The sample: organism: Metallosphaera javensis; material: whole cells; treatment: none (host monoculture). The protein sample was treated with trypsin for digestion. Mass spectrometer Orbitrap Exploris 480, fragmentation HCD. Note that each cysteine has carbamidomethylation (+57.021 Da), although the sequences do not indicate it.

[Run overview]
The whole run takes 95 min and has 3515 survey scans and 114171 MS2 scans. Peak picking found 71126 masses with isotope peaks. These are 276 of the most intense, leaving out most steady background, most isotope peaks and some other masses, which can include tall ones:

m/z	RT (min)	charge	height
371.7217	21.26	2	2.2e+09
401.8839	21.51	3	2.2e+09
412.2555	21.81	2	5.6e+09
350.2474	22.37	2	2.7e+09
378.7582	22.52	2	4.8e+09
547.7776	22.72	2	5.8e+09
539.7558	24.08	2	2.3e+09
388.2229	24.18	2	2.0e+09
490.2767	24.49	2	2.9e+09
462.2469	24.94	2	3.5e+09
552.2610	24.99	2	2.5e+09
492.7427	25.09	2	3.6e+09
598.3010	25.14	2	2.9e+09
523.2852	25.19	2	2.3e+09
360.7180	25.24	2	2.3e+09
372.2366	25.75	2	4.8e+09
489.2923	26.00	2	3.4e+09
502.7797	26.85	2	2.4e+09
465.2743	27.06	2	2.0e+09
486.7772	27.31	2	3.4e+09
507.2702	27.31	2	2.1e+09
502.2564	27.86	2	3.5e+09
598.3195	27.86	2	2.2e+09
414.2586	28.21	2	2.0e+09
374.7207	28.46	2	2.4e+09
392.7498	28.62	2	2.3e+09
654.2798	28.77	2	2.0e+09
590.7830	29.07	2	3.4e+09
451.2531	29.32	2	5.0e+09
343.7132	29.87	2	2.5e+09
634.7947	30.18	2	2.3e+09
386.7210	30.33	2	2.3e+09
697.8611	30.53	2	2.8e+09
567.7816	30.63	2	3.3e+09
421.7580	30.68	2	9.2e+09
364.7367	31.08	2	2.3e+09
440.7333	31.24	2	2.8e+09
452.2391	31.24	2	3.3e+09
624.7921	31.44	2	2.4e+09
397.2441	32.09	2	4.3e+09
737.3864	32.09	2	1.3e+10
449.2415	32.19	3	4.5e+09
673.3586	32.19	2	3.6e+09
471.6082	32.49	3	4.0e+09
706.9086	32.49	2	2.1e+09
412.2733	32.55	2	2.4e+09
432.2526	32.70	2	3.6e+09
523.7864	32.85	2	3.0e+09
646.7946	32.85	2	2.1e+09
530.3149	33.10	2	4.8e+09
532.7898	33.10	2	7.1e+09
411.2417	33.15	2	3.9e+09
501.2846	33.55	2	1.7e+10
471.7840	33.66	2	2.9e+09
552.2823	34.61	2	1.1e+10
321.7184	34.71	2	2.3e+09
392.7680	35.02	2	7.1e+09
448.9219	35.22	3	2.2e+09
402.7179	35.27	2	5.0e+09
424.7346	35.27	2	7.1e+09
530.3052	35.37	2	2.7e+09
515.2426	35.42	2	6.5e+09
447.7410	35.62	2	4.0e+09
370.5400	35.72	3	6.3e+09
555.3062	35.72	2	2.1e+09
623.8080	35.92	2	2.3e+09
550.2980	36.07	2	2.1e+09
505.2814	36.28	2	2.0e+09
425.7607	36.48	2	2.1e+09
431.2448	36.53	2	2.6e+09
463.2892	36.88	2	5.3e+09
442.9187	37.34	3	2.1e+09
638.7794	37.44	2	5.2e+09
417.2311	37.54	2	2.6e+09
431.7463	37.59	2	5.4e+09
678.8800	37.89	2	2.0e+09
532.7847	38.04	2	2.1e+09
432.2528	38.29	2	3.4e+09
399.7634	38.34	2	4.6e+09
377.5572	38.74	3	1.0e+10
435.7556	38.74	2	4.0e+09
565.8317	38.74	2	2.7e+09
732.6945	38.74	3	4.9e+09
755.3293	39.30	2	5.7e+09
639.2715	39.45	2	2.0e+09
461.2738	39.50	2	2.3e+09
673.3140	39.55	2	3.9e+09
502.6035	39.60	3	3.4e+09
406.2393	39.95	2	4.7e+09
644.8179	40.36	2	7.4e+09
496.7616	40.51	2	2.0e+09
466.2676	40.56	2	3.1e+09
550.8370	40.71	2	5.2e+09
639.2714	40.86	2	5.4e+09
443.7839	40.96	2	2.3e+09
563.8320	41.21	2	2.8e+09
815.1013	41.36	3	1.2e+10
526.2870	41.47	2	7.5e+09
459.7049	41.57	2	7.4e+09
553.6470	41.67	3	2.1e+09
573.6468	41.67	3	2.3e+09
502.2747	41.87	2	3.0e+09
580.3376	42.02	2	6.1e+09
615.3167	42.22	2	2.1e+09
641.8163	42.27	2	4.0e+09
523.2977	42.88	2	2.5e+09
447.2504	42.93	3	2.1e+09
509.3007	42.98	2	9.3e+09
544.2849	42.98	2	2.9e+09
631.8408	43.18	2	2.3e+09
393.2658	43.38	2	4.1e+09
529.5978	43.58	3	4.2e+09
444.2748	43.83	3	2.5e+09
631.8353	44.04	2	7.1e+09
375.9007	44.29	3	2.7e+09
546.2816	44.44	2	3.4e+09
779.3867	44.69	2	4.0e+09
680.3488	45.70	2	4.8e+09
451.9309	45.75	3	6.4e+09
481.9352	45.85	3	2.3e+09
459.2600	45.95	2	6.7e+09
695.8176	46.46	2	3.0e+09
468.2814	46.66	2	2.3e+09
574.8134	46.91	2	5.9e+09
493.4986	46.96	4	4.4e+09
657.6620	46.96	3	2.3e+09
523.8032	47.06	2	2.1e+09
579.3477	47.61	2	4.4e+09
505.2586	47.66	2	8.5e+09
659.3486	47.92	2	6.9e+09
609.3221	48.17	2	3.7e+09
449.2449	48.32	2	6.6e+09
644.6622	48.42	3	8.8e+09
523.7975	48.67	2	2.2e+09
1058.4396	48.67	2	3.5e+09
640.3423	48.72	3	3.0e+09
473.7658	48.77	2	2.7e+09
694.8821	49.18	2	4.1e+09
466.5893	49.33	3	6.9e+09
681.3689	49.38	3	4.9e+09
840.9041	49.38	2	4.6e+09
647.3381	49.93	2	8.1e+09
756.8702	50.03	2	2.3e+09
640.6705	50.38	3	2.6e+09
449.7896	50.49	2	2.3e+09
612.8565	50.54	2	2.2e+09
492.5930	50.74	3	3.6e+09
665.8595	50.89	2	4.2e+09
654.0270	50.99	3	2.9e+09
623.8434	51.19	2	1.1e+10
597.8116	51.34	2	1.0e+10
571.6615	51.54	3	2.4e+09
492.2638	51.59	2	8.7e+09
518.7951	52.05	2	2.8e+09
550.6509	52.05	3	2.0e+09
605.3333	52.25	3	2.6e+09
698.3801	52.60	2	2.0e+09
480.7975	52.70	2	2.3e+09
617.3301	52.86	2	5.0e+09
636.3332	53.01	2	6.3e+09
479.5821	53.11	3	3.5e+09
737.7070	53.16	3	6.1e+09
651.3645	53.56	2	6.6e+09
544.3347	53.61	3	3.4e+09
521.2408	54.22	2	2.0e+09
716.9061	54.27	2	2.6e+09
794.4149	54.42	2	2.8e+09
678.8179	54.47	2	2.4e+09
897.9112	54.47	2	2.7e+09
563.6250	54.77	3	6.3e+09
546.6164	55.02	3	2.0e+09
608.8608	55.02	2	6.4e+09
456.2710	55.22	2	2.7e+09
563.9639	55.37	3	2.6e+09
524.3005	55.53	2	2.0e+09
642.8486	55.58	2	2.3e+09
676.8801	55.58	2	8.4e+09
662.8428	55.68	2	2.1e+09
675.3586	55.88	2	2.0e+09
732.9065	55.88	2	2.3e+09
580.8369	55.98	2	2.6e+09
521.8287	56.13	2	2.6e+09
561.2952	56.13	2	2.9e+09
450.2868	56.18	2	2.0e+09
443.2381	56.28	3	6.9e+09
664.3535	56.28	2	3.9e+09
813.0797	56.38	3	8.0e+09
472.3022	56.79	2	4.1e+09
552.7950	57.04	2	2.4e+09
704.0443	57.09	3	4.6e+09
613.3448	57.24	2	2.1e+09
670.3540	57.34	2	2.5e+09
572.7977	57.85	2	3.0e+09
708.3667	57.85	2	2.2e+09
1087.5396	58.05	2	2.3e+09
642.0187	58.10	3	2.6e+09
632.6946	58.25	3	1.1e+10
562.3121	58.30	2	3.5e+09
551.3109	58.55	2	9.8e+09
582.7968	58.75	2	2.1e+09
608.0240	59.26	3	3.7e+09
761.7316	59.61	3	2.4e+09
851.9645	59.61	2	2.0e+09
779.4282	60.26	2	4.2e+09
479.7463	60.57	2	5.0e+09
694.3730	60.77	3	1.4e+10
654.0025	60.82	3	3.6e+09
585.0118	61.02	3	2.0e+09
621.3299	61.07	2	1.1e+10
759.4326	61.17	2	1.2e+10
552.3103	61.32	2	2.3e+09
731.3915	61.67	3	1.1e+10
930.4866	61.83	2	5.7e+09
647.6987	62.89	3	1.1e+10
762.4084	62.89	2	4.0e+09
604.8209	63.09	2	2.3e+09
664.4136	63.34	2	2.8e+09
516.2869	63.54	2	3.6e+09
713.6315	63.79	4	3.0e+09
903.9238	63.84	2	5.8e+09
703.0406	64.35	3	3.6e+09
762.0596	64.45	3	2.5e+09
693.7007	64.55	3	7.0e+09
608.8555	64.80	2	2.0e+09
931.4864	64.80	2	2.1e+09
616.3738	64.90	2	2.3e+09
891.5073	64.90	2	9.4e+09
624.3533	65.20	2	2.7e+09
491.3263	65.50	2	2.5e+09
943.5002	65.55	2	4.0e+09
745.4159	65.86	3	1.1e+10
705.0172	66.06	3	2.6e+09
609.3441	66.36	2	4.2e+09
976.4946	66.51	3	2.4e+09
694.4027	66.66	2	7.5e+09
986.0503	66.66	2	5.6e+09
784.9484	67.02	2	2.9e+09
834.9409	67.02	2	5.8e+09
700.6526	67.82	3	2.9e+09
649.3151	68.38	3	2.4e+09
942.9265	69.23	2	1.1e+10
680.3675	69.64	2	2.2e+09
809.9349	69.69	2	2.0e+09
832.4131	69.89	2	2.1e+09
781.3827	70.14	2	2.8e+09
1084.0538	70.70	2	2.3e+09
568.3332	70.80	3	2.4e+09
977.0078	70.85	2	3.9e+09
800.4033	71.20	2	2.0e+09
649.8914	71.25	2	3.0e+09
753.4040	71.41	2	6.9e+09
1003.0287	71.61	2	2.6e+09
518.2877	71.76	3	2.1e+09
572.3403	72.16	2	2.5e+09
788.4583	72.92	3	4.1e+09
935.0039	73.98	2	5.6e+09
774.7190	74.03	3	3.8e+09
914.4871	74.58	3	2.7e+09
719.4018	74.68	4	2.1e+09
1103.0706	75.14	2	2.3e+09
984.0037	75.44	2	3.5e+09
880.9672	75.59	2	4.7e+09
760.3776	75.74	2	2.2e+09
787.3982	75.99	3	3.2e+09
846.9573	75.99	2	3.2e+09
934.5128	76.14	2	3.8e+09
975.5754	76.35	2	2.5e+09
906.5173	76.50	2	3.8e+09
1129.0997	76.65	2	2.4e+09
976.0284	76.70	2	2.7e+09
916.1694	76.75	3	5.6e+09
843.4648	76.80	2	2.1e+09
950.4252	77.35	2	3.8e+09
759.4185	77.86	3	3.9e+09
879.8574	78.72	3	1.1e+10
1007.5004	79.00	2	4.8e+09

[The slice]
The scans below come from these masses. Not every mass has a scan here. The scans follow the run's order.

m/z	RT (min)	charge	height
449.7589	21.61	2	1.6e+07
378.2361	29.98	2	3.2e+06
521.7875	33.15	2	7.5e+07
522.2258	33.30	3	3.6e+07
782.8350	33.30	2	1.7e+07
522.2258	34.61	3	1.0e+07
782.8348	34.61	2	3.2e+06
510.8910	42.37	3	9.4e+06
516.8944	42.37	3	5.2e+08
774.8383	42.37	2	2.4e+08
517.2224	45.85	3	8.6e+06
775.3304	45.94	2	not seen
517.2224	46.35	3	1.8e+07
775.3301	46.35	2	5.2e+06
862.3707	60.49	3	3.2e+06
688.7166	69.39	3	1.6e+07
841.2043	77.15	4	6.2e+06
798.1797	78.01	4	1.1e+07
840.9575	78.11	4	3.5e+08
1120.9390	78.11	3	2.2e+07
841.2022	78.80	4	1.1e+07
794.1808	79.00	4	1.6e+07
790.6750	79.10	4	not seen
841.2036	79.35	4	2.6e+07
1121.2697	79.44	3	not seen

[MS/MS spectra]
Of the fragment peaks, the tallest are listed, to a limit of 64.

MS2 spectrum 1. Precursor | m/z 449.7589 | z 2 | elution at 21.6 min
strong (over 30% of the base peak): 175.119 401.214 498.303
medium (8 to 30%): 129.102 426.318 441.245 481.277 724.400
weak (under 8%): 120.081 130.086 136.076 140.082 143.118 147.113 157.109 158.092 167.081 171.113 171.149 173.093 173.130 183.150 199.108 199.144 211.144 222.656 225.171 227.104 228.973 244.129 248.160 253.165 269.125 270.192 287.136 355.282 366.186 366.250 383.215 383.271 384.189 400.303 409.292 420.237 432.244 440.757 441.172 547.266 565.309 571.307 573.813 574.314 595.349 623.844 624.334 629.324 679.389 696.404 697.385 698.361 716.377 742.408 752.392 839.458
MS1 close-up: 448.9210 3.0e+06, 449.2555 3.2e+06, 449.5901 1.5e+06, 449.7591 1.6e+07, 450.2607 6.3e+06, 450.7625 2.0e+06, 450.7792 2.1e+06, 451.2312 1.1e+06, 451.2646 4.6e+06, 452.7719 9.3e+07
Peptide matches:
- RLLDPER	secure
Peak annotations: 401.214 = y3 | 498.303 = b4 | 175.119 = y1 | 481.277 = b4-NH3 | 724.400 = b6 | 441.245 = p-NH3²⁺ | 384.189 = y3-NH3 | 742.408 = y6 | 158.092 = y1-NH3 | 157.109 = y1-H2O | 696.404 = a6 | 629.324 = y5 | 227.104 = int(PE) | 253.165 = b2-NH3 | 595.349 = b5 | 199.108 = int(PE-CO) | 355.282 = a3 | 270.192 = b2 | 366.250 = b3-NH3 | 440.757 = p-H2O²⁺ | 287.136 = y2-NH3

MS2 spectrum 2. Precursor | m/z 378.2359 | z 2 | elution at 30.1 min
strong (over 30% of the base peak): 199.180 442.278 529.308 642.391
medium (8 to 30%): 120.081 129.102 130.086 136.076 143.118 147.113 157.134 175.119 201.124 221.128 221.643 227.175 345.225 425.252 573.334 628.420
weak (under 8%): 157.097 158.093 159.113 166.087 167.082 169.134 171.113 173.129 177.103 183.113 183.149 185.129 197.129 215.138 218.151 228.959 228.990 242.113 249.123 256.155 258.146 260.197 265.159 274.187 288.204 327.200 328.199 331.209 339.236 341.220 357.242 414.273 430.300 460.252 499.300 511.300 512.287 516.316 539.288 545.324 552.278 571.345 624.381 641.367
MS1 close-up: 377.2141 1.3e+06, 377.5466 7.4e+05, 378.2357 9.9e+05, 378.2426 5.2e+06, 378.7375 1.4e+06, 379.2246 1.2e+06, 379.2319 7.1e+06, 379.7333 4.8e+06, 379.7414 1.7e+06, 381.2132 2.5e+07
Peptide matches:
- LLDPVAK	probable
Peak annotations: 529.308 = y5 | 199.180 = a2 | 642.391 = y6 | 227.175 = b2 | 129.102 = y1-H2O | 147.113 = y1 | 201.124 = y2-NH3 | 130.086 = y1-NH3 | 143.118 = int(VA-CO) | 414.273 = y4 | 624.381 = y6-H2O | 218.151 = y2 | 171.113 = int(VA) | 197.129 = int(PV) | 169.134 = int(PV-CO)

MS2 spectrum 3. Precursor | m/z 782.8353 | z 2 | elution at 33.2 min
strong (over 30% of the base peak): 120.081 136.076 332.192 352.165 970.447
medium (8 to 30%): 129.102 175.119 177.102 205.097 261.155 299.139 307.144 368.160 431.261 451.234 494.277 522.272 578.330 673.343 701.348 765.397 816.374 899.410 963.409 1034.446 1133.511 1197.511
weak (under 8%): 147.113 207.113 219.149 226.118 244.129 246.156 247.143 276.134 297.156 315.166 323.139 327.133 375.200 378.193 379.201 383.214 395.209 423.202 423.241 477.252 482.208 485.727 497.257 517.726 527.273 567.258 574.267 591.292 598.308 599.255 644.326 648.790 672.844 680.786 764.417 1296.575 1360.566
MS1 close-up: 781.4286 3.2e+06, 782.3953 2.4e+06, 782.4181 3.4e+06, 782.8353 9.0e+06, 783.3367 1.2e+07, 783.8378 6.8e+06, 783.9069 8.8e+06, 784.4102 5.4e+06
Peptide matches:
- GFYYAM(+15.99)DGFNHAR	secure
Peak annotations: 136.076 = imm(Y) | 120.081 = imm(F) | 970.447 = y9-CH4SO | 701.348 = y6 | 177.102 = a2 | 1034.446 = y9 | 1133.511 = y10-CH4SO | 899.410 = y8-CH4SO | 816.374 = y7 | 368.160 = b3 | 205.097 = b2 | 963.409 = y8 | 1197.511 = y10 | 299.139 = int(YY-CO) | 175.119 = y1 | 246.156 = y2 | 517.726 = y9²⁺ | 497.257 = y4 | 1296.575 = y11-CH4SO | 383.214 = y3 | 599.255 = y10²⁺ | 327.133 = int(YY) | 485.727 = y9-CH4SO²⁺ | 567.258 = y10-CH4SO²⁺ | 644.326 = y5 | 482.208 = y8²⁺ | 1360.566 = y11 | 648.790 = y11-CH4SO²⁺ | 680.786 = y11²⁺

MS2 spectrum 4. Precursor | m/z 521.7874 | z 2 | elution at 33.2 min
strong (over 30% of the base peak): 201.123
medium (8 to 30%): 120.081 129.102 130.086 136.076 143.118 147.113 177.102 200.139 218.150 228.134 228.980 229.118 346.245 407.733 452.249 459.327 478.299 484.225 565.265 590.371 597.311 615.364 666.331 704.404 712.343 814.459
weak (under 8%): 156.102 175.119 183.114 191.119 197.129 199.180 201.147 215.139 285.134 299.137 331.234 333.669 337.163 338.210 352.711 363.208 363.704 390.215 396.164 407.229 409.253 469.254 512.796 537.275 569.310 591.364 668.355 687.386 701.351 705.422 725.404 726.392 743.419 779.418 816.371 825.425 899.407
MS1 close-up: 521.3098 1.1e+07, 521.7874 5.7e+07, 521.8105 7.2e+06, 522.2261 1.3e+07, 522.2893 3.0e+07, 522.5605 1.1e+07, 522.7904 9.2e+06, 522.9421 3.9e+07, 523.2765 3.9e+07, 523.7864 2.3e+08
Peptide matches:
- DIAQHFLAK	secure
Peak annotations: 201.123 = a2 | 814.459 = y7 | 120.081 = imm(F) | 229.118 = b2 | 147.113 = y1 | 615.364 = y5 | 200.139 = y2-H2O | 218.150 = y2 | 130.086 = y1-NH3 | 129.102 = y1-H2O | 407.733 = y7²⁺ | 478.299 = y4 | 712.343 = b6 | 743.419 = y6 | 331.234 = y3 | 337.163 = int(AQH) | 726.392 = y6-NH3 | 285.134 = int(HF) | 825.425 = b7 | 469.254 = int(HFLA) | 363.704 = y6-NH3²⁺

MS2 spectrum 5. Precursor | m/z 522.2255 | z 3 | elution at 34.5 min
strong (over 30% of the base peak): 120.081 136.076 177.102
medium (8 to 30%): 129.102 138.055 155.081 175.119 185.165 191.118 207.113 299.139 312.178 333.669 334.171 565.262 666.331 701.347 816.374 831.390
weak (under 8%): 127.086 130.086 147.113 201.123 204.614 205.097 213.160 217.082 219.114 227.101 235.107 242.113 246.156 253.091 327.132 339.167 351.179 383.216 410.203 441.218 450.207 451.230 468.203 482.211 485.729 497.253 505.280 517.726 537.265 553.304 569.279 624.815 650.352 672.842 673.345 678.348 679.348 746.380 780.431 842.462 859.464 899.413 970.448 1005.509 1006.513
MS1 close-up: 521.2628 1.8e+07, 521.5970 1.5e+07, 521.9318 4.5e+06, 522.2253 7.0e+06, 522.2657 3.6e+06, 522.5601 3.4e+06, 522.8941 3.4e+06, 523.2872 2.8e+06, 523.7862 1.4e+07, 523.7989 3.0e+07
The same neutral mass as scan 3, in a different charge state. Shared peaks include that scan's y1, y2, y3, y4, y6, y7, y8²⁺ and y9²⁺.
Peptide matches:
- GFYYAM(+15.99)DGFNHAR	secure
Peak annotations: 136.076 = imm(Y) | 120.081 = imm(F) | 177.102 = a2 | 816.374 = y7 | 175.119 = y1 | 299.139 = int(YY-CO) | 701.347 = y6 | 207.113 = int(YA-CO) | 327.132 = int(YY) | 485.729 = y9-CH4SO²⁺ | 517.726 = y9²⁺ | 450.207 = y8-CH4SO²⁺ | 205.097 = b2 | 899.413 = y8-CH4SO | 235.107 = int(YA) | 970.448 = y9-CH4SO | 497.253 = y4 | 482.211 = y8²⁺ | 246.156 = y2 | 351.179 = y6²⁺ | 383.216 = y3
Another precursor seems to contribute: AFPPGSPEIPQEHR/3 at m/z 521.26, with 219.114 = b2 | 312.178 = y2 | 441.218 = y3 | 569.279 = y4 | 666.331 = y5 | 1005.509 = y8

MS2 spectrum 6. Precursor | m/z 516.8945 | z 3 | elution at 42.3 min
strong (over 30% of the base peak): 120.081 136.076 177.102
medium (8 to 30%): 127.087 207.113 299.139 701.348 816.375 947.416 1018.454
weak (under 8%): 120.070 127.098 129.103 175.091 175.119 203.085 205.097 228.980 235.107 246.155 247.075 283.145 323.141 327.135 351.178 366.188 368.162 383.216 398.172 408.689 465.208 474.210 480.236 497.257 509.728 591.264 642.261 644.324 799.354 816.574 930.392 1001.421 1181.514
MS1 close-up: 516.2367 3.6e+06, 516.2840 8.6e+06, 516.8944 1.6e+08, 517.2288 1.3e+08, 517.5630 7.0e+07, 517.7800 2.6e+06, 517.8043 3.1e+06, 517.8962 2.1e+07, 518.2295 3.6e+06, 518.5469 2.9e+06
Against scan 5, this peptide measures about 15.99 Da lighter. Recurring here: scan 5's b2, y1, y2, y3, y4, y6, y6²⁺ and y7. Moved by the same mass, divided by the ion's charge: that scan's y8²⁺ to 474.210, y9²⁺ to 509.728.
Peptide matches:
- GFYYAMDGFNHAR	secure
Peak annotations: 136.076 = imm(Y) | 177.102 = a2 | 120.081 = imm(F) | 816.375 = y7 | 701.348 = y6 | 299.139 = int(YY-CO) | 947.416 = y8 | 1018.454 = y9 | 207.113 = int(YA-CO) | 327.135 = int(YY) | 175.091 = int(AM-CO) | 235.107 = int(YA) | 205.097 = b2 | 509.728 = y9²⁺ | 474.210 = y8²⁺ | 351.178 = y6²⁺ | 497.257 = y4 | 175.119 = y1 | 408.689 = y7²⁺ | 246.155 = y2 | 383.216 = y3 | 644.324 = y5 | 398.172 = int(YYA) | 203.085 = int(AM) | 799.354 = y7-NH3 | 1181.514 = y10 | 368.162 = b3 | 247.075 = int(MD) | 591.264 = y10²⁺ | 465.208 = y8-H2O²⁺ | 1001.421 = y9-NH3 | 930.392 = y8-NH3 | 480.236 = y4-NH3 | 366.188 = y3-NH3

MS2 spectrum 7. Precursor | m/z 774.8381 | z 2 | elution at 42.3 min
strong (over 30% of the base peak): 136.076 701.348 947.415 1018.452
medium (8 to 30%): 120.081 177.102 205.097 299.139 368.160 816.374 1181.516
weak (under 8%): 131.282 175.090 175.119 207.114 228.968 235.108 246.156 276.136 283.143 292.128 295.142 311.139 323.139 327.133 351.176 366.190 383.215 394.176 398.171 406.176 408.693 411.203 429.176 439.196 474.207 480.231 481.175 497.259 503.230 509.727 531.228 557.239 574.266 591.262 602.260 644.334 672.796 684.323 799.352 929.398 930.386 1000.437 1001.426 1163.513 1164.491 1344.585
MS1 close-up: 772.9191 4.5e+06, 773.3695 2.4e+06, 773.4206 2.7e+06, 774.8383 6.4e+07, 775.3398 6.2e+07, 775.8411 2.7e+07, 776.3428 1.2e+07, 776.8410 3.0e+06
Same neutral mass as scan 6, in a different charge state and at about the same time. Shared peaks include that scan's y7, y7²⁺, y8, y8²⁺, y9, y9²⁺, y10 and y10²⁺.
Peptide matches:
- GFYYAMDGFNHAR	secure
Peak annotations: 136.076 = imm(Y) | 1018.452 = y9 | 947.415 = y8 | 701.348 = y6 | 1181.516 = y10 | 816.374 = y7 | 368.160 = b3 | 177.102 = a2 | 299.139 = int(YY-CO) | 205.097 = b2 | 120.081 = imm(F) | 327.133 = int(YY) | 1344.585 = y11 | 175.119 = y1 | 497.259 = y4 | 509.727 = y9²⁺ | 591.262 = y10²⁺ | 235.108 = int(YA) | 574.266 = a5 | 246.156 = y2 | 383.215 = y3 | 1001.426 = y9-NH3 | 930.386 = y8-NH3 | 207.114 = int(YA-CO) | 398.171 = int(YYA) | 474.207 = y8²⁺ | 799.352 = y7-NH3 | 1164.491 = y10-NH3 | 672.796 = y11²⁺ | 684.323 = y6-NH3 | 531.228 = b4 | 602.260 = b5 | 503.230 = a4 | 283.143 = int(FY-CO) | 480.231 = y4-NH3 | 351.176 = y6²⁺ | 929.398 = y8-H2O | 1163.513 = y10-H2O | 1000.437 = y9-H2O | 408.693 = y7²⁺ | 311.139 = int(FY) | 366.190 = y3-NH3 | 481.175 = int(YAMD)

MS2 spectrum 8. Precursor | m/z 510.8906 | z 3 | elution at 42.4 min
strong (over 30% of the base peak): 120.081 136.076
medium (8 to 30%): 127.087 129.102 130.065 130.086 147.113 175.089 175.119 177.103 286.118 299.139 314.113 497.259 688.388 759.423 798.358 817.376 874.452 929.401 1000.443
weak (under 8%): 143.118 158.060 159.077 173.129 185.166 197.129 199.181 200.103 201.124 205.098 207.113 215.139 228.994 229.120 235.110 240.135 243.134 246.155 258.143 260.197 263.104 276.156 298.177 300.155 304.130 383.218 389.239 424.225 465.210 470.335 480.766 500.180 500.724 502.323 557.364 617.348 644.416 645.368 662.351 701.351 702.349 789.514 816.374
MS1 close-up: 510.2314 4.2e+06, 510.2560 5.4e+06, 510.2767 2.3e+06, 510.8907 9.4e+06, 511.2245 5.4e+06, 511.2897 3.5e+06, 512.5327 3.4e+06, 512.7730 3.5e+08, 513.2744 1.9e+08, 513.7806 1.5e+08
Relative to scan 7, this peptide measures about 18.01 Da lighter. The peaks in common include that scan's b2, y1, y2, y3, y4 and y6. Shifted by that mass, divided by the ion's charge: that scan's y7 to 798.358, y8 to 929.401, y8²⁺ to 465.210, y9 to 1000.443, y9²⁺ to 500.724.
Peptide matches:
- GFYYAMD(-18.01)GFNHAR	favoured
Peak annotations: 120.081 = imm(F) | 136.076 = imm(Y) | 177.103 = a2 | 175.119 = y1 | 929.401 = y8 | 1000.443 = y9 | 798.358 = y7 | 497.259 = y4 | 207.113 = int(YA-CO) | 500.724 = y9²⁺ | 246.155 = y2 | 383.218 = y3 | 465.210 = y8²⁺ | 235.110 = int(YA) | 701.351 = y6 | 205.098 = b2

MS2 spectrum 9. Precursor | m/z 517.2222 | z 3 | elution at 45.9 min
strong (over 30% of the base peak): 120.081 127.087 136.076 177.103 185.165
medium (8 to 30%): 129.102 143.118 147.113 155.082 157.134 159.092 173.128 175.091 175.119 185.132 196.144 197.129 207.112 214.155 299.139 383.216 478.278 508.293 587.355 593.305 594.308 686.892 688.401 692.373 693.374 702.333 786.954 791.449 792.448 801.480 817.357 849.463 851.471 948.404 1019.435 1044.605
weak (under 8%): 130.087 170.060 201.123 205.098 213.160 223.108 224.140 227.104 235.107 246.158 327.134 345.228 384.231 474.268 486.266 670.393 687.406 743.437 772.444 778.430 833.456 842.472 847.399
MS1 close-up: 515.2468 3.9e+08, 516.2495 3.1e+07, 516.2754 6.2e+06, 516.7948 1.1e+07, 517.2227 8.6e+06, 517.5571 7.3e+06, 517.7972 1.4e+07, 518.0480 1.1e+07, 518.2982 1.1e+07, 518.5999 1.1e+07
Relative to scan 6, this peptide measures about 0.98 Da heavier. Recurring here: that scan's b2, y1, y2 and y3. Moved by the same mass: that scan's y6 to 702.333, y7 to 817.357, y8 to 948.404, y9 to 1019.435.
Peptide matches:
- GFYYAMDGFN(+0.98)HAR	probable
Peak annotations: 136.076 = imm(Y) | 120.081 = imm(F) | 177.103 = a2 | 175.119 = y1 | 817.357 = y7 | 383.216 = y3 | 702.333 = y6 | 948.404 = y8 | 1019.435 = y9 | 205.098 = b2 | 246.158 = y2

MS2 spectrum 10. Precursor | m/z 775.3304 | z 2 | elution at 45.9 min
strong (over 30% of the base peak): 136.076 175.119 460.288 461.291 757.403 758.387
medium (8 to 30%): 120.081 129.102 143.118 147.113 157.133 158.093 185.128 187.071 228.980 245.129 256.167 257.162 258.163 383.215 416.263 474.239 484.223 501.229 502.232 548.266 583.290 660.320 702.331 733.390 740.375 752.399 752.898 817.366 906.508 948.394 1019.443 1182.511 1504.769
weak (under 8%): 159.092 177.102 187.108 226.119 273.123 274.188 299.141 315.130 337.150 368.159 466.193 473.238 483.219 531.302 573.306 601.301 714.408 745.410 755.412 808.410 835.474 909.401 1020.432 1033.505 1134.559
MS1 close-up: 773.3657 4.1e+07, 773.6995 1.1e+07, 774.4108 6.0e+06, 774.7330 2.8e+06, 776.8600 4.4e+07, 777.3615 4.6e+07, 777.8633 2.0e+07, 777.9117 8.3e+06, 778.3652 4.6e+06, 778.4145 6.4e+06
The same neutral mass as scan 9, at another charge and at about the same time. Shared peaks include that scan's y1, y3, y6, y7, y8 and y9.
Peptide matches:
- GFYYAMDGFN(+0.98)HAR	probable
Peak annotations: 175.119 = y1 | 136.076 = imm(Y) | 120.081 = imm(F) | 1019.443 = y9 | 948.394 = y8 | 383.215 = y3 | 702.331 = y6 | 158.093 = y1-NH3 | 1182.511 = y10 | 817.366 = y7 | 368.159 = b3 | 177.102 = a2 | 466.193 = y8-NH3²⁺

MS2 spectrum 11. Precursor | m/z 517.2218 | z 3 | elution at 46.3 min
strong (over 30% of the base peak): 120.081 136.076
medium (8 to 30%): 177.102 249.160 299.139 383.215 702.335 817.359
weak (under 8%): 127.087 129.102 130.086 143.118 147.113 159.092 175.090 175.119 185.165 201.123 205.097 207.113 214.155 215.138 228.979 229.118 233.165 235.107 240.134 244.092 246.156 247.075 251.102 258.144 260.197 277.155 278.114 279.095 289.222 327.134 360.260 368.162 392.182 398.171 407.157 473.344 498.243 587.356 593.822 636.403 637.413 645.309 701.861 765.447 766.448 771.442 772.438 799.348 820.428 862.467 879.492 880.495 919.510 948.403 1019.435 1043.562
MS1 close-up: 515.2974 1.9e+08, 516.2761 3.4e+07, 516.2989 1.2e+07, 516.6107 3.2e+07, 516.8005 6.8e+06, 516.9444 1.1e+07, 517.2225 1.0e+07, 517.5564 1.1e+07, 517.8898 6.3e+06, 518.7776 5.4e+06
The same precursor as scan 9 and at about the same time. The peaks in common include that scan's b2, y1, y2, y3, y6, y7, y8 and y9.
Peptide matches:
- GFYYAMDGFN(+0.98)HAR	secure
Peak annotations: 136.076 = imm(Y) | 120.081 = imm(F) | 177.102 = a2 | 383.215 = y3 | 299.139 = int(YY-CO) | 817.359 = y7 | 702.335 = y6 | 498.243 = y4 | 207.113 = int(YA-CO) | 235.107 = int(YA) | 175.119 = y1 | 948.403 = y8 | 327.134 = int(YY) | 1019.435 = y9 | 205.097 = b2 | 246.156 = y2 | 398.171 = int(YYA) | 645.309 = y5 | 799.348 = y7-H2O | 368.162 = b3 | 247.075 = int(MD)

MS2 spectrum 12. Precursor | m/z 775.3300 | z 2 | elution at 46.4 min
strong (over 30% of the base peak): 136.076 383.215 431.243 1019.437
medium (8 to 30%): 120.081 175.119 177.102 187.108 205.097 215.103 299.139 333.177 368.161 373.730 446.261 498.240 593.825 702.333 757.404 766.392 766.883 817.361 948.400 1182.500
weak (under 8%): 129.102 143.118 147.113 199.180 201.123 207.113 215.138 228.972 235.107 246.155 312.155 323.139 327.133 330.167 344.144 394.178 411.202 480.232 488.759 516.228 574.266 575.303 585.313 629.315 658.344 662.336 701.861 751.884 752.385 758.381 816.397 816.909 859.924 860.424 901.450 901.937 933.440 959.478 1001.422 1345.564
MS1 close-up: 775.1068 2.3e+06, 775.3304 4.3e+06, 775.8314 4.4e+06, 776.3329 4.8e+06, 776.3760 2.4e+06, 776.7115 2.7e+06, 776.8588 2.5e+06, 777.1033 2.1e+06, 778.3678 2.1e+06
The same neutral mass as scan 9, in a different charge state. Recurring here: scan 9's b2, y1, y2, y3, y6, y7, y8 and y9.
Peptide matches:
- GFYYAMDGFN(+0.98)HAR	secure
Peak annotations: 136.076 = imm(Y) | 383.215 = y3 | 1019.437 = y9 | 948.400 = y8 | 702.333 = y6 | 368.161 = b3 | 817.361 = y7 | 177.102 = a2 | 1182.500 = y10 | 175.119 = y1 | 120.081 = imm(F) | 299.139 = int(YY-CO) | 498.240 = y4 | 205.097 = b2 | 327.133 = int(YY) | 1345.564 = y11 | 235.107 = int(YA) | 246.155 = y2 | 207.113 = int(YA-CO) | 480.232 = y4-H2O | 1001.422 = y9-H2O

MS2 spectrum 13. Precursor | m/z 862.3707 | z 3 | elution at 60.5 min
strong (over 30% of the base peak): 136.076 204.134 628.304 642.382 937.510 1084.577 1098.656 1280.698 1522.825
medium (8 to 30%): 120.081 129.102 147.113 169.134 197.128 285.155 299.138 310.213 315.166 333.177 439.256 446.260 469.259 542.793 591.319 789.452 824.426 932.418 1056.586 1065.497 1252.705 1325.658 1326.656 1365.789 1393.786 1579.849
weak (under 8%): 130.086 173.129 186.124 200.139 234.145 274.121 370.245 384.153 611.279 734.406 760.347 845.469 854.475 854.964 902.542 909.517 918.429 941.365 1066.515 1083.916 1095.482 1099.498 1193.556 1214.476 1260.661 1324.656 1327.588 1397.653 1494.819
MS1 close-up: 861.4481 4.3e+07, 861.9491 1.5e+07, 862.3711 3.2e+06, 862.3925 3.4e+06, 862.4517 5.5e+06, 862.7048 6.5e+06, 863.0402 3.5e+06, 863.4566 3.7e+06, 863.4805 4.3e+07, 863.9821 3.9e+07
Peptide matches:
- ICPEHGEFEDLYYGDVGMYYK	probable
Peak annotations: 136.076 = imm(Y) | 120.081 = imm(F) | 129.102 = y1-H2O | 147.113 = y1 | 932.418 = y8 | 1095.482 = y9 | 1214.476 = b10 | 130.086 = y1-NH3 | 274.121 = b2

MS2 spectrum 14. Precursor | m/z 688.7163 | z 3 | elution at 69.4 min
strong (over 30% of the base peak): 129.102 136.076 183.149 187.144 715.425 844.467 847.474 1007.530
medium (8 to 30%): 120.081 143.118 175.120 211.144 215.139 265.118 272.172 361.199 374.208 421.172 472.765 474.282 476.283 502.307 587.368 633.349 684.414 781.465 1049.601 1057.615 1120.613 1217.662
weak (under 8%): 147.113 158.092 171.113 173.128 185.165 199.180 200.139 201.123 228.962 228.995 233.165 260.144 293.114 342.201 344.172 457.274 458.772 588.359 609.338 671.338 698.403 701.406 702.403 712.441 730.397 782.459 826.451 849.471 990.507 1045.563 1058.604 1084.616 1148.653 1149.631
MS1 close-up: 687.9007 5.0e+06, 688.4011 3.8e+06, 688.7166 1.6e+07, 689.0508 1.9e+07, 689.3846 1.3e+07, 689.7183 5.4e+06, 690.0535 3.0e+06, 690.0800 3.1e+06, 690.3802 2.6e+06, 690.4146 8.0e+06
Peptide matches:
- ALM(+15.99)K(+14.02)PLYPIYEQILWR	favoured
Peak annotations: 136.076 = imm(Y) | 1007.530 = y7 | 847.474 = b7 | 844.467 = y6 | 715.425 = y5 | 183.149 = int(PL-CO) | 175.120 = y1 | 211.144 = int(PL) | 1217.662 = y9 | 474.282 = b4 | 587.368 = y4 | 361.199 = y2 | 1057.615 = b9 | 374.208 = int(PLY) | 1120.613 = y8 | 472.765 = b8²⁺ | 684.414 = b6 | 421.172 = int(YEQ) | 265.118 = int(YE-CO) | 609.338 = y9²⁺ | 293.114 = int(YE) | 698.403 = y5-NH3 | 826.451 = y6-H2O | 344.172 = y2-NH3 | 990.507 = y7-NH3 | 730.397 = b12-H2O²⁺ | 158.092 = y1-NH3

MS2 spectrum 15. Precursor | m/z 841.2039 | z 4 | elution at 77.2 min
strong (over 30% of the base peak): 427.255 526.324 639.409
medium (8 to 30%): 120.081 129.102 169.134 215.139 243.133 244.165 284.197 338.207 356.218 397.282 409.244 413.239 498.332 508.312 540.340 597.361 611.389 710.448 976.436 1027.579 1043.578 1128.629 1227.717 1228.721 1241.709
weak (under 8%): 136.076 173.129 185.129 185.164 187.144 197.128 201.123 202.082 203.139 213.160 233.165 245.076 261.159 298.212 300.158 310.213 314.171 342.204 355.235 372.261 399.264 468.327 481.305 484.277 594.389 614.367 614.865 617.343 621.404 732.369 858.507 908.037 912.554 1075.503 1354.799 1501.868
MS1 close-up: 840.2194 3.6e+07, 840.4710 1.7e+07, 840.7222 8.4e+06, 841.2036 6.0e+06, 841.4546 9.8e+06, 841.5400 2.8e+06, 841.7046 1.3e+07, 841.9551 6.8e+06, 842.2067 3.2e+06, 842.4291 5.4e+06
Peptide matches:
- KNNFLDENVSDATVVTLFLLTN(+0.98)ANELLKPK	probable
Peak annotations: 710.448 = y6-NH3 | 1128.629 = y10 | 120.081 = imm(F) | 129.102 = y1-H2O | 1027.579 = y9 | 1241.709 = y11 | 244.165 = y2 | 1354.799 = y12 | 1501.868 = y13 | 355.235 = y3-NH3 | 912.554 = y8 | 617.343 = b5 | 732.369 = b6 | 908.037 = y16²⁺ | 372.261 = y3 | 858.507 = y15²⁺

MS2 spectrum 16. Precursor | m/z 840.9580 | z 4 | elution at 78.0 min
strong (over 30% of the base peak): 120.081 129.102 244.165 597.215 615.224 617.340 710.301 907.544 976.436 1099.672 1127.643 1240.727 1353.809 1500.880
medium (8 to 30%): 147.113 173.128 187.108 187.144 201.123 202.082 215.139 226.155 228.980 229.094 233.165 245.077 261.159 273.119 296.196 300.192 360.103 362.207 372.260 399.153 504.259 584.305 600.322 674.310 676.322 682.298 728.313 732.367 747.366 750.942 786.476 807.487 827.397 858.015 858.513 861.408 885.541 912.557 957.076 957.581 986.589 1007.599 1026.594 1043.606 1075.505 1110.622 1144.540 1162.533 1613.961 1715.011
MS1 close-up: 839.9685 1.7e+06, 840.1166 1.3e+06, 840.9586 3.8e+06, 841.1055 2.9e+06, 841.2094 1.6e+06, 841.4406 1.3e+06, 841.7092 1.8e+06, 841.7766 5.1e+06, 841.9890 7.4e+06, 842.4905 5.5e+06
Compared with scan 15, this peptide measures about 0.98 Da lighter. The peaks in common include scan 15's b5, b6, y2, y3 and y8. Moved by the same mass: that scan's y9 to 1026.594, y10 to 1127.643, y11 to 1240.727, y12 to 1353.809, y13 to 1500.880.
Peptide matches:
- KNNFLDENVSDATVVTLFLLTNANELLKPK	secure
Peak annotations: 1127.643 = y10 | 244.165 = y2 | 1240.727 = y11 | 129.102 = y1-H2O | 1353.809 = y12 | 907.544 = y16²⁺ | 120.081 = imm(F) | 1500.880 = y13 | 617.340 = b5 | 1026.594 = y9 | 858.513 = y15²⁺ 13C | 732.367 = b6 | 372.260 = y3 | 201.123 = int(TV) | 957.581 = y17²⁺ 13C | 858.015 = y15²⁺ | 674.310 = b12²⁺ | 215.139 = int(TL) | 173.128 = int(TV-CO) | 750.942 = y13²⁺ | 1007.599 = y18²⁺ | 245.077 = int(DE) | 957.076 = y17²⁺ | 1715.011 = y15 | 504.259 = b4 | 261.159 = int(FL) | 362.207 = int(TLF) | 912.557 = y8 | 187.108 = int(VS) | 861.408 = b7 | 226.155 = y2-H2O | 187.144 = int(TL-CO) | 300.192 = int(TVV) | 807.487 = y14²⁺ | 1110.622 = y10-NH3 | 233.165 = int(FL-CO) | 147.113 = y1 | 229.094 = int(NN) | 1613.961 = y14

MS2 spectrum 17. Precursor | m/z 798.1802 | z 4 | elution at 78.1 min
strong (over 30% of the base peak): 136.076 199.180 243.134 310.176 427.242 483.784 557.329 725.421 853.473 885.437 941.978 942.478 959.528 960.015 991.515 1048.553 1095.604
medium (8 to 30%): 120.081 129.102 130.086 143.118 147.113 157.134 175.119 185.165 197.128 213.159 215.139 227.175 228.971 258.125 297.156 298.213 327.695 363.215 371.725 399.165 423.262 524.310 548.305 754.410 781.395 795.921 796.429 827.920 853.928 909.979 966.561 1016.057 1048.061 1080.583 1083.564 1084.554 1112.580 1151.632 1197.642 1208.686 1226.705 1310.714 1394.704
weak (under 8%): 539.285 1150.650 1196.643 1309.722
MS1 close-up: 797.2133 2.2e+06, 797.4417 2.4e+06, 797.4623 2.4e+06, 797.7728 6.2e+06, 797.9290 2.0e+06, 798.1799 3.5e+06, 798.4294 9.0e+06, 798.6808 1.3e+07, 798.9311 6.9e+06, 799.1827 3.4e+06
Peptide matches:
- TAK(+14.02)IEPAQLEIVLDM(+15.99)LEDELRDITIYK	favoured
- TAKIE(+14.02)PAQLEIVLDM(+15.99)LEDELRDITIYK	outside chance
Positional isomers that this scan does not fully resolve.
Peak annotations (best match): 853.473 = b8 | 557.329 = b5 | 942.478 = y15²⁺ 13C | 725.421 = b7 | 991.515 = y16²⁺ | 1095.604 = b10 | 310.176 = y2 | 427.242 = b8²⁺ | 941.978 = y15²⁺ | 1048.553 = y17²⁺ 13C | 483.784 = b9²⁺ | 243.134 = int(IE) | 136.076 = imm(Y) | 885.437 = y14²⁺ | 548.305 = b10²⁺ | 147.113 = y1 | 327.695 = b6²⁺ | 129.102 = y1-H2O | 1048.061 = y17²⁺ | 909.979 = y15-CH4SO²⁺ | 185.165 = int(IV-CO) | 1112.580 = y18²⁺ | 827.920 = y13²⁺ | 966.561 = b9 | 215.139 = int(IT) | 213.159 = int(IV) | 363.215 = b7²⁺ | 297.156 = int(PAQ) | 524.310 = y4 | 754.410 = y12²⁺ | 1208.686 = b11 | 130.086 = y1-NH3 | 796.429 = y13-CH4SO²⁺ 13C | 1016.057 = y17-CH4SO²⁺ | 197.128 = int(IT-H2O) | 423.262 = y3 | 1080.583 = y18-CH4SO²⁺ | 795.921 = y13-CH4SO²⁺ | 1394.704 = y11 | 539.285 = int(PAQLE) | 1150.650 = y9

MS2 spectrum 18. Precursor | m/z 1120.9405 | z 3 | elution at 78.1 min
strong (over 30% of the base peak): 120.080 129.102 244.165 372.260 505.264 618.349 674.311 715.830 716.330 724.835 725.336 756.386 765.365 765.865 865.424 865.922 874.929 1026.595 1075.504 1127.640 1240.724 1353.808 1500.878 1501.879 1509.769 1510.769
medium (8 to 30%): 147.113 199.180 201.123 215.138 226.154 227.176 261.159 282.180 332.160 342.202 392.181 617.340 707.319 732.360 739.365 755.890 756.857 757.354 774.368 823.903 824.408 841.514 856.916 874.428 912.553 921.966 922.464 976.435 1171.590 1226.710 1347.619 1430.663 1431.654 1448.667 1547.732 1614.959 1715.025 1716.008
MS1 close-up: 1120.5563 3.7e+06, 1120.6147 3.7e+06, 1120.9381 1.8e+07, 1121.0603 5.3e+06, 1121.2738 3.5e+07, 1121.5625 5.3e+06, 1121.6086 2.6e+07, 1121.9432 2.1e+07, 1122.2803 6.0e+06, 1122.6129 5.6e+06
Same neutral mass as scan 16, in a different charge state and at about the same time. Shared peaks include scan 16's y2, y3, y8, y9, y10, y11, y12 and y13.
Peptide matches:
- KNNFLDENVSDATVVTLFLLTNANELLKPK	secure
Peak annotations: 244.165 = y2 | 1127.640 = y10 | 129.102 = y1-H2O | 716.330 = b13-H2O²⁺ 13C | 1240.724 = y11 | 715.830 = b13-H2O²⁺ | 765.865 = b14-H2O²⁺ 13C | 865.922 = b16-NH3²⁺ | 765.365 = b14-H2O²⁺ | 1501.879 = y13 13C | 372.260 = y3 | 1353.808 = y12 | 1500.878 = y13 | 865.424 = b16-H2O²⁺ | 1026.595 = y9 | 674.311 = b12²⁺ | 725.336 = b13²⁺ 13C | 724.835 = b13²⁺ | 874.929 = b16²⁺ 13C | 120.080 = imm(F) | 874.428 = b16²⁺ | 922.464 = b17-NH3²⁺ | 227.176 = int(LL) | 617.340 = b5 | 199.180 = int(LL-CO) | 201.123 = int(TV) | 774.368 = b14²⁺ | 226.154 = y2-H2O | 1448.667 = b13 | 912.553 = y8 | 732.360 = b6 | 824.408 = b15²⁺ 13C | 1547.732 = b14 | 1431.654 = b13-H2O 13C | 1347.619 = b12 | 147.113 = y1 | 841.514 = y7 | 921.966 = b17-H2O²⁺ | 1430.663 = b13-H2O | 823.903 = b15²⁺ | 215.138 = int(TL) | 261.159 = int(FL)

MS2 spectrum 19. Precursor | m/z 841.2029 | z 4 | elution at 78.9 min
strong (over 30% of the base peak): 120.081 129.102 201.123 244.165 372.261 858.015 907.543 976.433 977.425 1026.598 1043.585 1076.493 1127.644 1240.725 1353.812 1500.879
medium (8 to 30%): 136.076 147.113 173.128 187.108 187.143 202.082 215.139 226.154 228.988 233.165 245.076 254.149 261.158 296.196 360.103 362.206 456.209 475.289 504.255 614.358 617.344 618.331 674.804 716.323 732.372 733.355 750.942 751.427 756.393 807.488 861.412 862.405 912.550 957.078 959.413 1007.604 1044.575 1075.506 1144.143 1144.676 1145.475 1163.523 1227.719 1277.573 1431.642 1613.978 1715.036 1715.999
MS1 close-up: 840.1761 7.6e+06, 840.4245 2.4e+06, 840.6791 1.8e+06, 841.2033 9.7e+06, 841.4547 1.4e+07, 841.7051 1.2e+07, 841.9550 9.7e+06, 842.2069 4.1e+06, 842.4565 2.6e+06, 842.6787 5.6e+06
The same precursor as scan 15, but 2 min later. A modification may sit on another residue here, which would move the fragments between the two sites. Shared peaks include scan 15's b5, b6, y2, y3 and y8.
Peptide matches:
- KNNFLDEN(+0.98)VSDATVVTLFLLTNANELLKPK	probable
- KNN(+0.98)FLDENVSDATVVTLFLLTNANELLKPK	outside chance
Positional isomers that this scan does not fully resolve.
Peak annotations (best match): 1127.644 = y10 | 976.433 = b8 | 244.165 = y2 | 1240.725 = y11 | 120.081 = imm(F) | 1353.812 = y12 | 129.102 = y1-H2O | 907.543 = y16²⁺ | 1500.879 = y13 | 1026.598 = y9 | 372.261 = y3 | 201.123 = int(TV) | 858.015 = y15²⁺ | 173.128 = int(TV-CO) | 360.103 = int(DEN(+0.98)) | 957.078 = y17²⁺ | 245.076 = int(DE) | 1007.604 = y18²⁺ | 732.372 = b6 | 617.344 = b5 | 750.942 = y13²⁺ | 187.108 = int(VS) | 215.139 = int(TL) | 674.804 = b12²⁺ | 912.550 = y8 | 1075.506 = b9 | 807.488 = y14²⁺ | 233.165 = int(FL-CO) | 187.143 = int(TL-CO) | 1613.978 = y14 | 226.154 = y2-H2O | 362.206 = int(TLF) | 1277.573 = b11 | 261.158 = int(FL) | 716.323 = b13-H2O²⁺ | 147.113 = y1 | 504.255 = b4 | 959.413 = b8-NH3 | 861.412 = b7 | 475.289 = int(TLFL) | 1144.143 = y21²⁺ | 1431.642 = b13-H2O

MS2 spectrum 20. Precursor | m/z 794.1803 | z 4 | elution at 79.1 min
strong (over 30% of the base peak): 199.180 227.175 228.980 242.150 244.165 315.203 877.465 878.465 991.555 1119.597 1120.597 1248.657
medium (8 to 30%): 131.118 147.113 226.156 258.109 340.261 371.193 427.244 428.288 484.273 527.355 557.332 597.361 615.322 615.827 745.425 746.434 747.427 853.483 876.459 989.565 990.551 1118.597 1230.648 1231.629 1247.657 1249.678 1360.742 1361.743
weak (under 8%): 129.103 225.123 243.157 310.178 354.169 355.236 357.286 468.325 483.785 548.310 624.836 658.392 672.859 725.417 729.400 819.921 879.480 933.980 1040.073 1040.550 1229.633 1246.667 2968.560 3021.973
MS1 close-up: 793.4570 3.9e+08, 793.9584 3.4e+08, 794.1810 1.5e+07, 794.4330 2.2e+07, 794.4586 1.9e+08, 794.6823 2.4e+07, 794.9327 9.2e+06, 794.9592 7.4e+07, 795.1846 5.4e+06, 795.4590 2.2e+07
Peptide matches:
- TAK(+14.02)IEPAQLEIVLDMLEDELRDITIYK	outside chance
Peak annotations: 315.203 = b3 | 1248.657 = y10-NH3 | 1247.657 = y10-H2O | 853.483 = b8 | 428.288 = b4 | 147.113 = y1 | 427.244 = b8²⁺ | 557.332 = b5 | 933.980 = y15²⁺ | 129.103 = y1-H2O | 310.178 = y2 | 1040.073 = y17²⁺ | 725.417 = b7 | 624.836 = y10-NH3²⁺ | 819.921 = y13²⁺ | 548.310 = b10²⁺ | 483.785 = b9²⁺

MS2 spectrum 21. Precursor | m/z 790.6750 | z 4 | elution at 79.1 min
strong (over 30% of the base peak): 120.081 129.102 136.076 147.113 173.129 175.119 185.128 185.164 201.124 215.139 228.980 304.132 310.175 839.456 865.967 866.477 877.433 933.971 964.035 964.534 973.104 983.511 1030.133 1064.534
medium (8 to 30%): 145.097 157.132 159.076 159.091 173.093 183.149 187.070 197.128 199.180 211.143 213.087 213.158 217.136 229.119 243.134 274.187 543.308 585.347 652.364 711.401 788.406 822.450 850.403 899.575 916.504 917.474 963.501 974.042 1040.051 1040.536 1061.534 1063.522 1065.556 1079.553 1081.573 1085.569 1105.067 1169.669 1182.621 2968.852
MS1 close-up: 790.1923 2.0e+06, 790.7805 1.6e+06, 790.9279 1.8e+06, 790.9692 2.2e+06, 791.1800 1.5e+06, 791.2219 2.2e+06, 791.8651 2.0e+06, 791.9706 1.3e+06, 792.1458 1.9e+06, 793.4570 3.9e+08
Peptide matches:
- TAKIEPAQLEIVLDMLEDELRDITIYK	probable
Peak annotations: 136.076 = imm(Y) | 129.102 = y1-H2O | 147.113 = y1 | 839.456 = b8 | 877.433 = y14²⁺ | 933.971 = y15²⁺ | 983.511 = y16²⁺ | 310.175 = y2 | 145.097 = a2 | 711.401 = b7 | 1081.573 = b10 | 173.093 = b2 | 1040.051 = y17²⁺ | 1061.534 = b19-NH3²⁺ | 652.364 = int(PAQLEI) | 543.308 = b5

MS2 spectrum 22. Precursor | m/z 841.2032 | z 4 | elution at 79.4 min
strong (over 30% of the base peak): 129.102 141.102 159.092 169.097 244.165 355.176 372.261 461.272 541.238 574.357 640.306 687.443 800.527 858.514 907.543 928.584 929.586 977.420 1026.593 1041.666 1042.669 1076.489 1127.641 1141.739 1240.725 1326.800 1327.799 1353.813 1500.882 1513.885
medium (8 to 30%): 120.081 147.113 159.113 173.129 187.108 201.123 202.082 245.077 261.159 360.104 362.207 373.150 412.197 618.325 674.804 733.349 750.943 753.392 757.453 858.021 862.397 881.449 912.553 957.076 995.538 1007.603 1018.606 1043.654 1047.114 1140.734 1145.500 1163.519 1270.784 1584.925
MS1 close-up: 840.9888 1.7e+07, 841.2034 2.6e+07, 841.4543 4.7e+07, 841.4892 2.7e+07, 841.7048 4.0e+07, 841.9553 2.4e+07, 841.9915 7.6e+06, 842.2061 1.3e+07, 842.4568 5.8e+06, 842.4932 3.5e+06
Same precursor as scan 19. A modification may sit on another residue here, which would move the fragments between the two sites. Shared peaks include scan 19's y10, y11, y12, y13, y13²⁺, y16²⁺, y17²⁺ and y18²⁺.
Peptide matches:
- KNN(+0.98)FLDENVSDATVVTLFLLTNANELLKPK	uncertain
- KN(+0.98)NFLDENVSDATVVTLFLLTNANELLKPK	uncertain
Positional isomers that this scan does not fully resolve.
Peak annotations (best match): 1127.641 = y10 | 244.165 = y2 | 1240.725 = y11 | 129.102 = y1-H2O | 907.543 = y16²⁺ | 1353.813 = y12 | 1500.882 = y13 | 1026.593 = y9 | 372.261 = y3 | 1007.603 = y18²⁺ | 912.553 = y8 | 618.325 = b5 | 120.081 = imm(F) | 147.113 = y1 | 957.076 = y17²⁺ | 750.943 = y13²⁺ | 733.349 = b6 | 674.804 = b12²⁺ | 1145.500 = b10-NH3 | 362.207 = int(TLF) | 862.397 = b7

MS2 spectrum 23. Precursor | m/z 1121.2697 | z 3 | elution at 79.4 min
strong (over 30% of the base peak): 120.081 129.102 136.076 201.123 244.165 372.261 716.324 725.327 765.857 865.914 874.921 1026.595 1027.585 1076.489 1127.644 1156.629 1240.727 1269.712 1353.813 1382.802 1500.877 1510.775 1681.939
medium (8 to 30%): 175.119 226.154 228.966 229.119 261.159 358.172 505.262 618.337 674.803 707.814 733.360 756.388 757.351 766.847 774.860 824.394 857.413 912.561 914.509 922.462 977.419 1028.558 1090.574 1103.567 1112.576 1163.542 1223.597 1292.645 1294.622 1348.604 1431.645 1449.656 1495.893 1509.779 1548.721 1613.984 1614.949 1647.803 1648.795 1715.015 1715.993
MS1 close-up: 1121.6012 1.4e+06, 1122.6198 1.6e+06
Same neutral mass as scan 15, at another charge, but 2 min later. A modification may sit on another residue here, which would move the fragments between the two sites. The peaks in common include that scan's y2, y3 and y8.
Peptide matches:
- KNN(+0.98)FLDENVSDATVVTLFLLTNANELLKPK	uncertain
- KN(+0.98)NFLDENVSDATVVTLFLLTNANELLKPK	outside chance
Positional isomers that this scan does not fully resolve.
Peak annotations (best match): 1127.644 = y10 | 1240.727 = y11 | 244.165 = y2 | 716.324 = b6-NH3 | 1500.877 = y13 | 129.102 = y1-H2O | 765.857 = b14-H2O²⁺ | 1353.813 = y12 | 865.914 = b16-H2O²⁺ | 1026.595 = y9 | 725.327 = b13²⁺ | 372.261 = y3 | 120.081 = imm(F) | 201.123 = int(TV) | 874.921 = b16²⁺ | 1715.015 = y15 | 1348.604 = b12 | 824.394 = b15²⁺ | 1449.656 = b13 | 674.803 = b12²⁺ | 922.462 = b17-H2O²⁺ | 1548.721 = b14 | 774.860 = b14²⁺ | 358.172 = b3 | 1431.645 = b13-H2O | 733.360 = b6 | 1648.795 = b15 13C | 912.561 = y8 | 226.154 = y2-H2O | 229.119 = int(LD) | 1613.984 = y14 | 261.159 = int(FL) | 1647.803 = b15

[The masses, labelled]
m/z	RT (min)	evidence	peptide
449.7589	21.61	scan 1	RLLDPER
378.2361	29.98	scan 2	LLDPVAK
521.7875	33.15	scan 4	DIAQHFLAK
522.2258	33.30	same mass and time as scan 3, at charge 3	GFYYAM(+15.99)DGFNHAR
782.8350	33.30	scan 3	GFYYAM(+15.99)DGFNHAR
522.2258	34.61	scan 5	GFYYAM(+15.99)DGFNHAR
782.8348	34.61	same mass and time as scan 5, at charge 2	GFYYAM(+15.99)DGFNHAR
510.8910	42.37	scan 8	GFYYAMD(-18.01)GFNHAR (uncertain)
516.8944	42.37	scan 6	GFYYAMDGFNHAR
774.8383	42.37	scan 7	GFYYAMDGFNHAR
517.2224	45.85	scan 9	GFYYAMDGFN(+0.98)HAR
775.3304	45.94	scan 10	GFYYAMDGFN(+0.98)HAR
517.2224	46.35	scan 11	GFYYAMDGFN(+0.98)HAR
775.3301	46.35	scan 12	GFYYAMDGFN(+0.98)HAR
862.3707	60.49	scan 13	ICPEHGEFEDLYYGDVGMYYK
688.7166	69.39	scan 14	ALM(+15.99)K(+14.02)PLYPIYEQILWR (uncertain)
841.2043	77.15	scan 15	KNNFLDENVSDATVVTLFLLTN(+0.98)ANELLKPK
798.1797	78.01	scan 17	TAK(+14.02)IEPAQLEIVLDM(+15.99)LEDELRDITIYK (site uncertain)
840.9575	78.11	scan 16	KNNFLDENVSDATVVTLFLLTNANELLKPK
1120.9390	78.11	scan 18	KNNFLDENVSDATVVTLFLLTNANELLKPK
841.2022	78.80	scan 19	KNNFLDEN(+0.98)VSDATVVTLFLLTNANELLKPK (site uncertain)
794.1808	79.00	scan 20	TAK(+14.02)IEPAQLEIVLDMLEDELRDITIYK (only a guess)
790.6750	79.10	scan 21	TAKIEPAQLEIVLDMLEDELRDITIYK
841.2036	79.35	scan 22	KNN(+0.98)FLDENVSDATVVTLFLLTNANELLKPK (site uncertain)
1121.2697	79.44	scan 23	KNN(+0.98)FLDENVSDATVVTLFLLTNANELLKPK (site uncertain)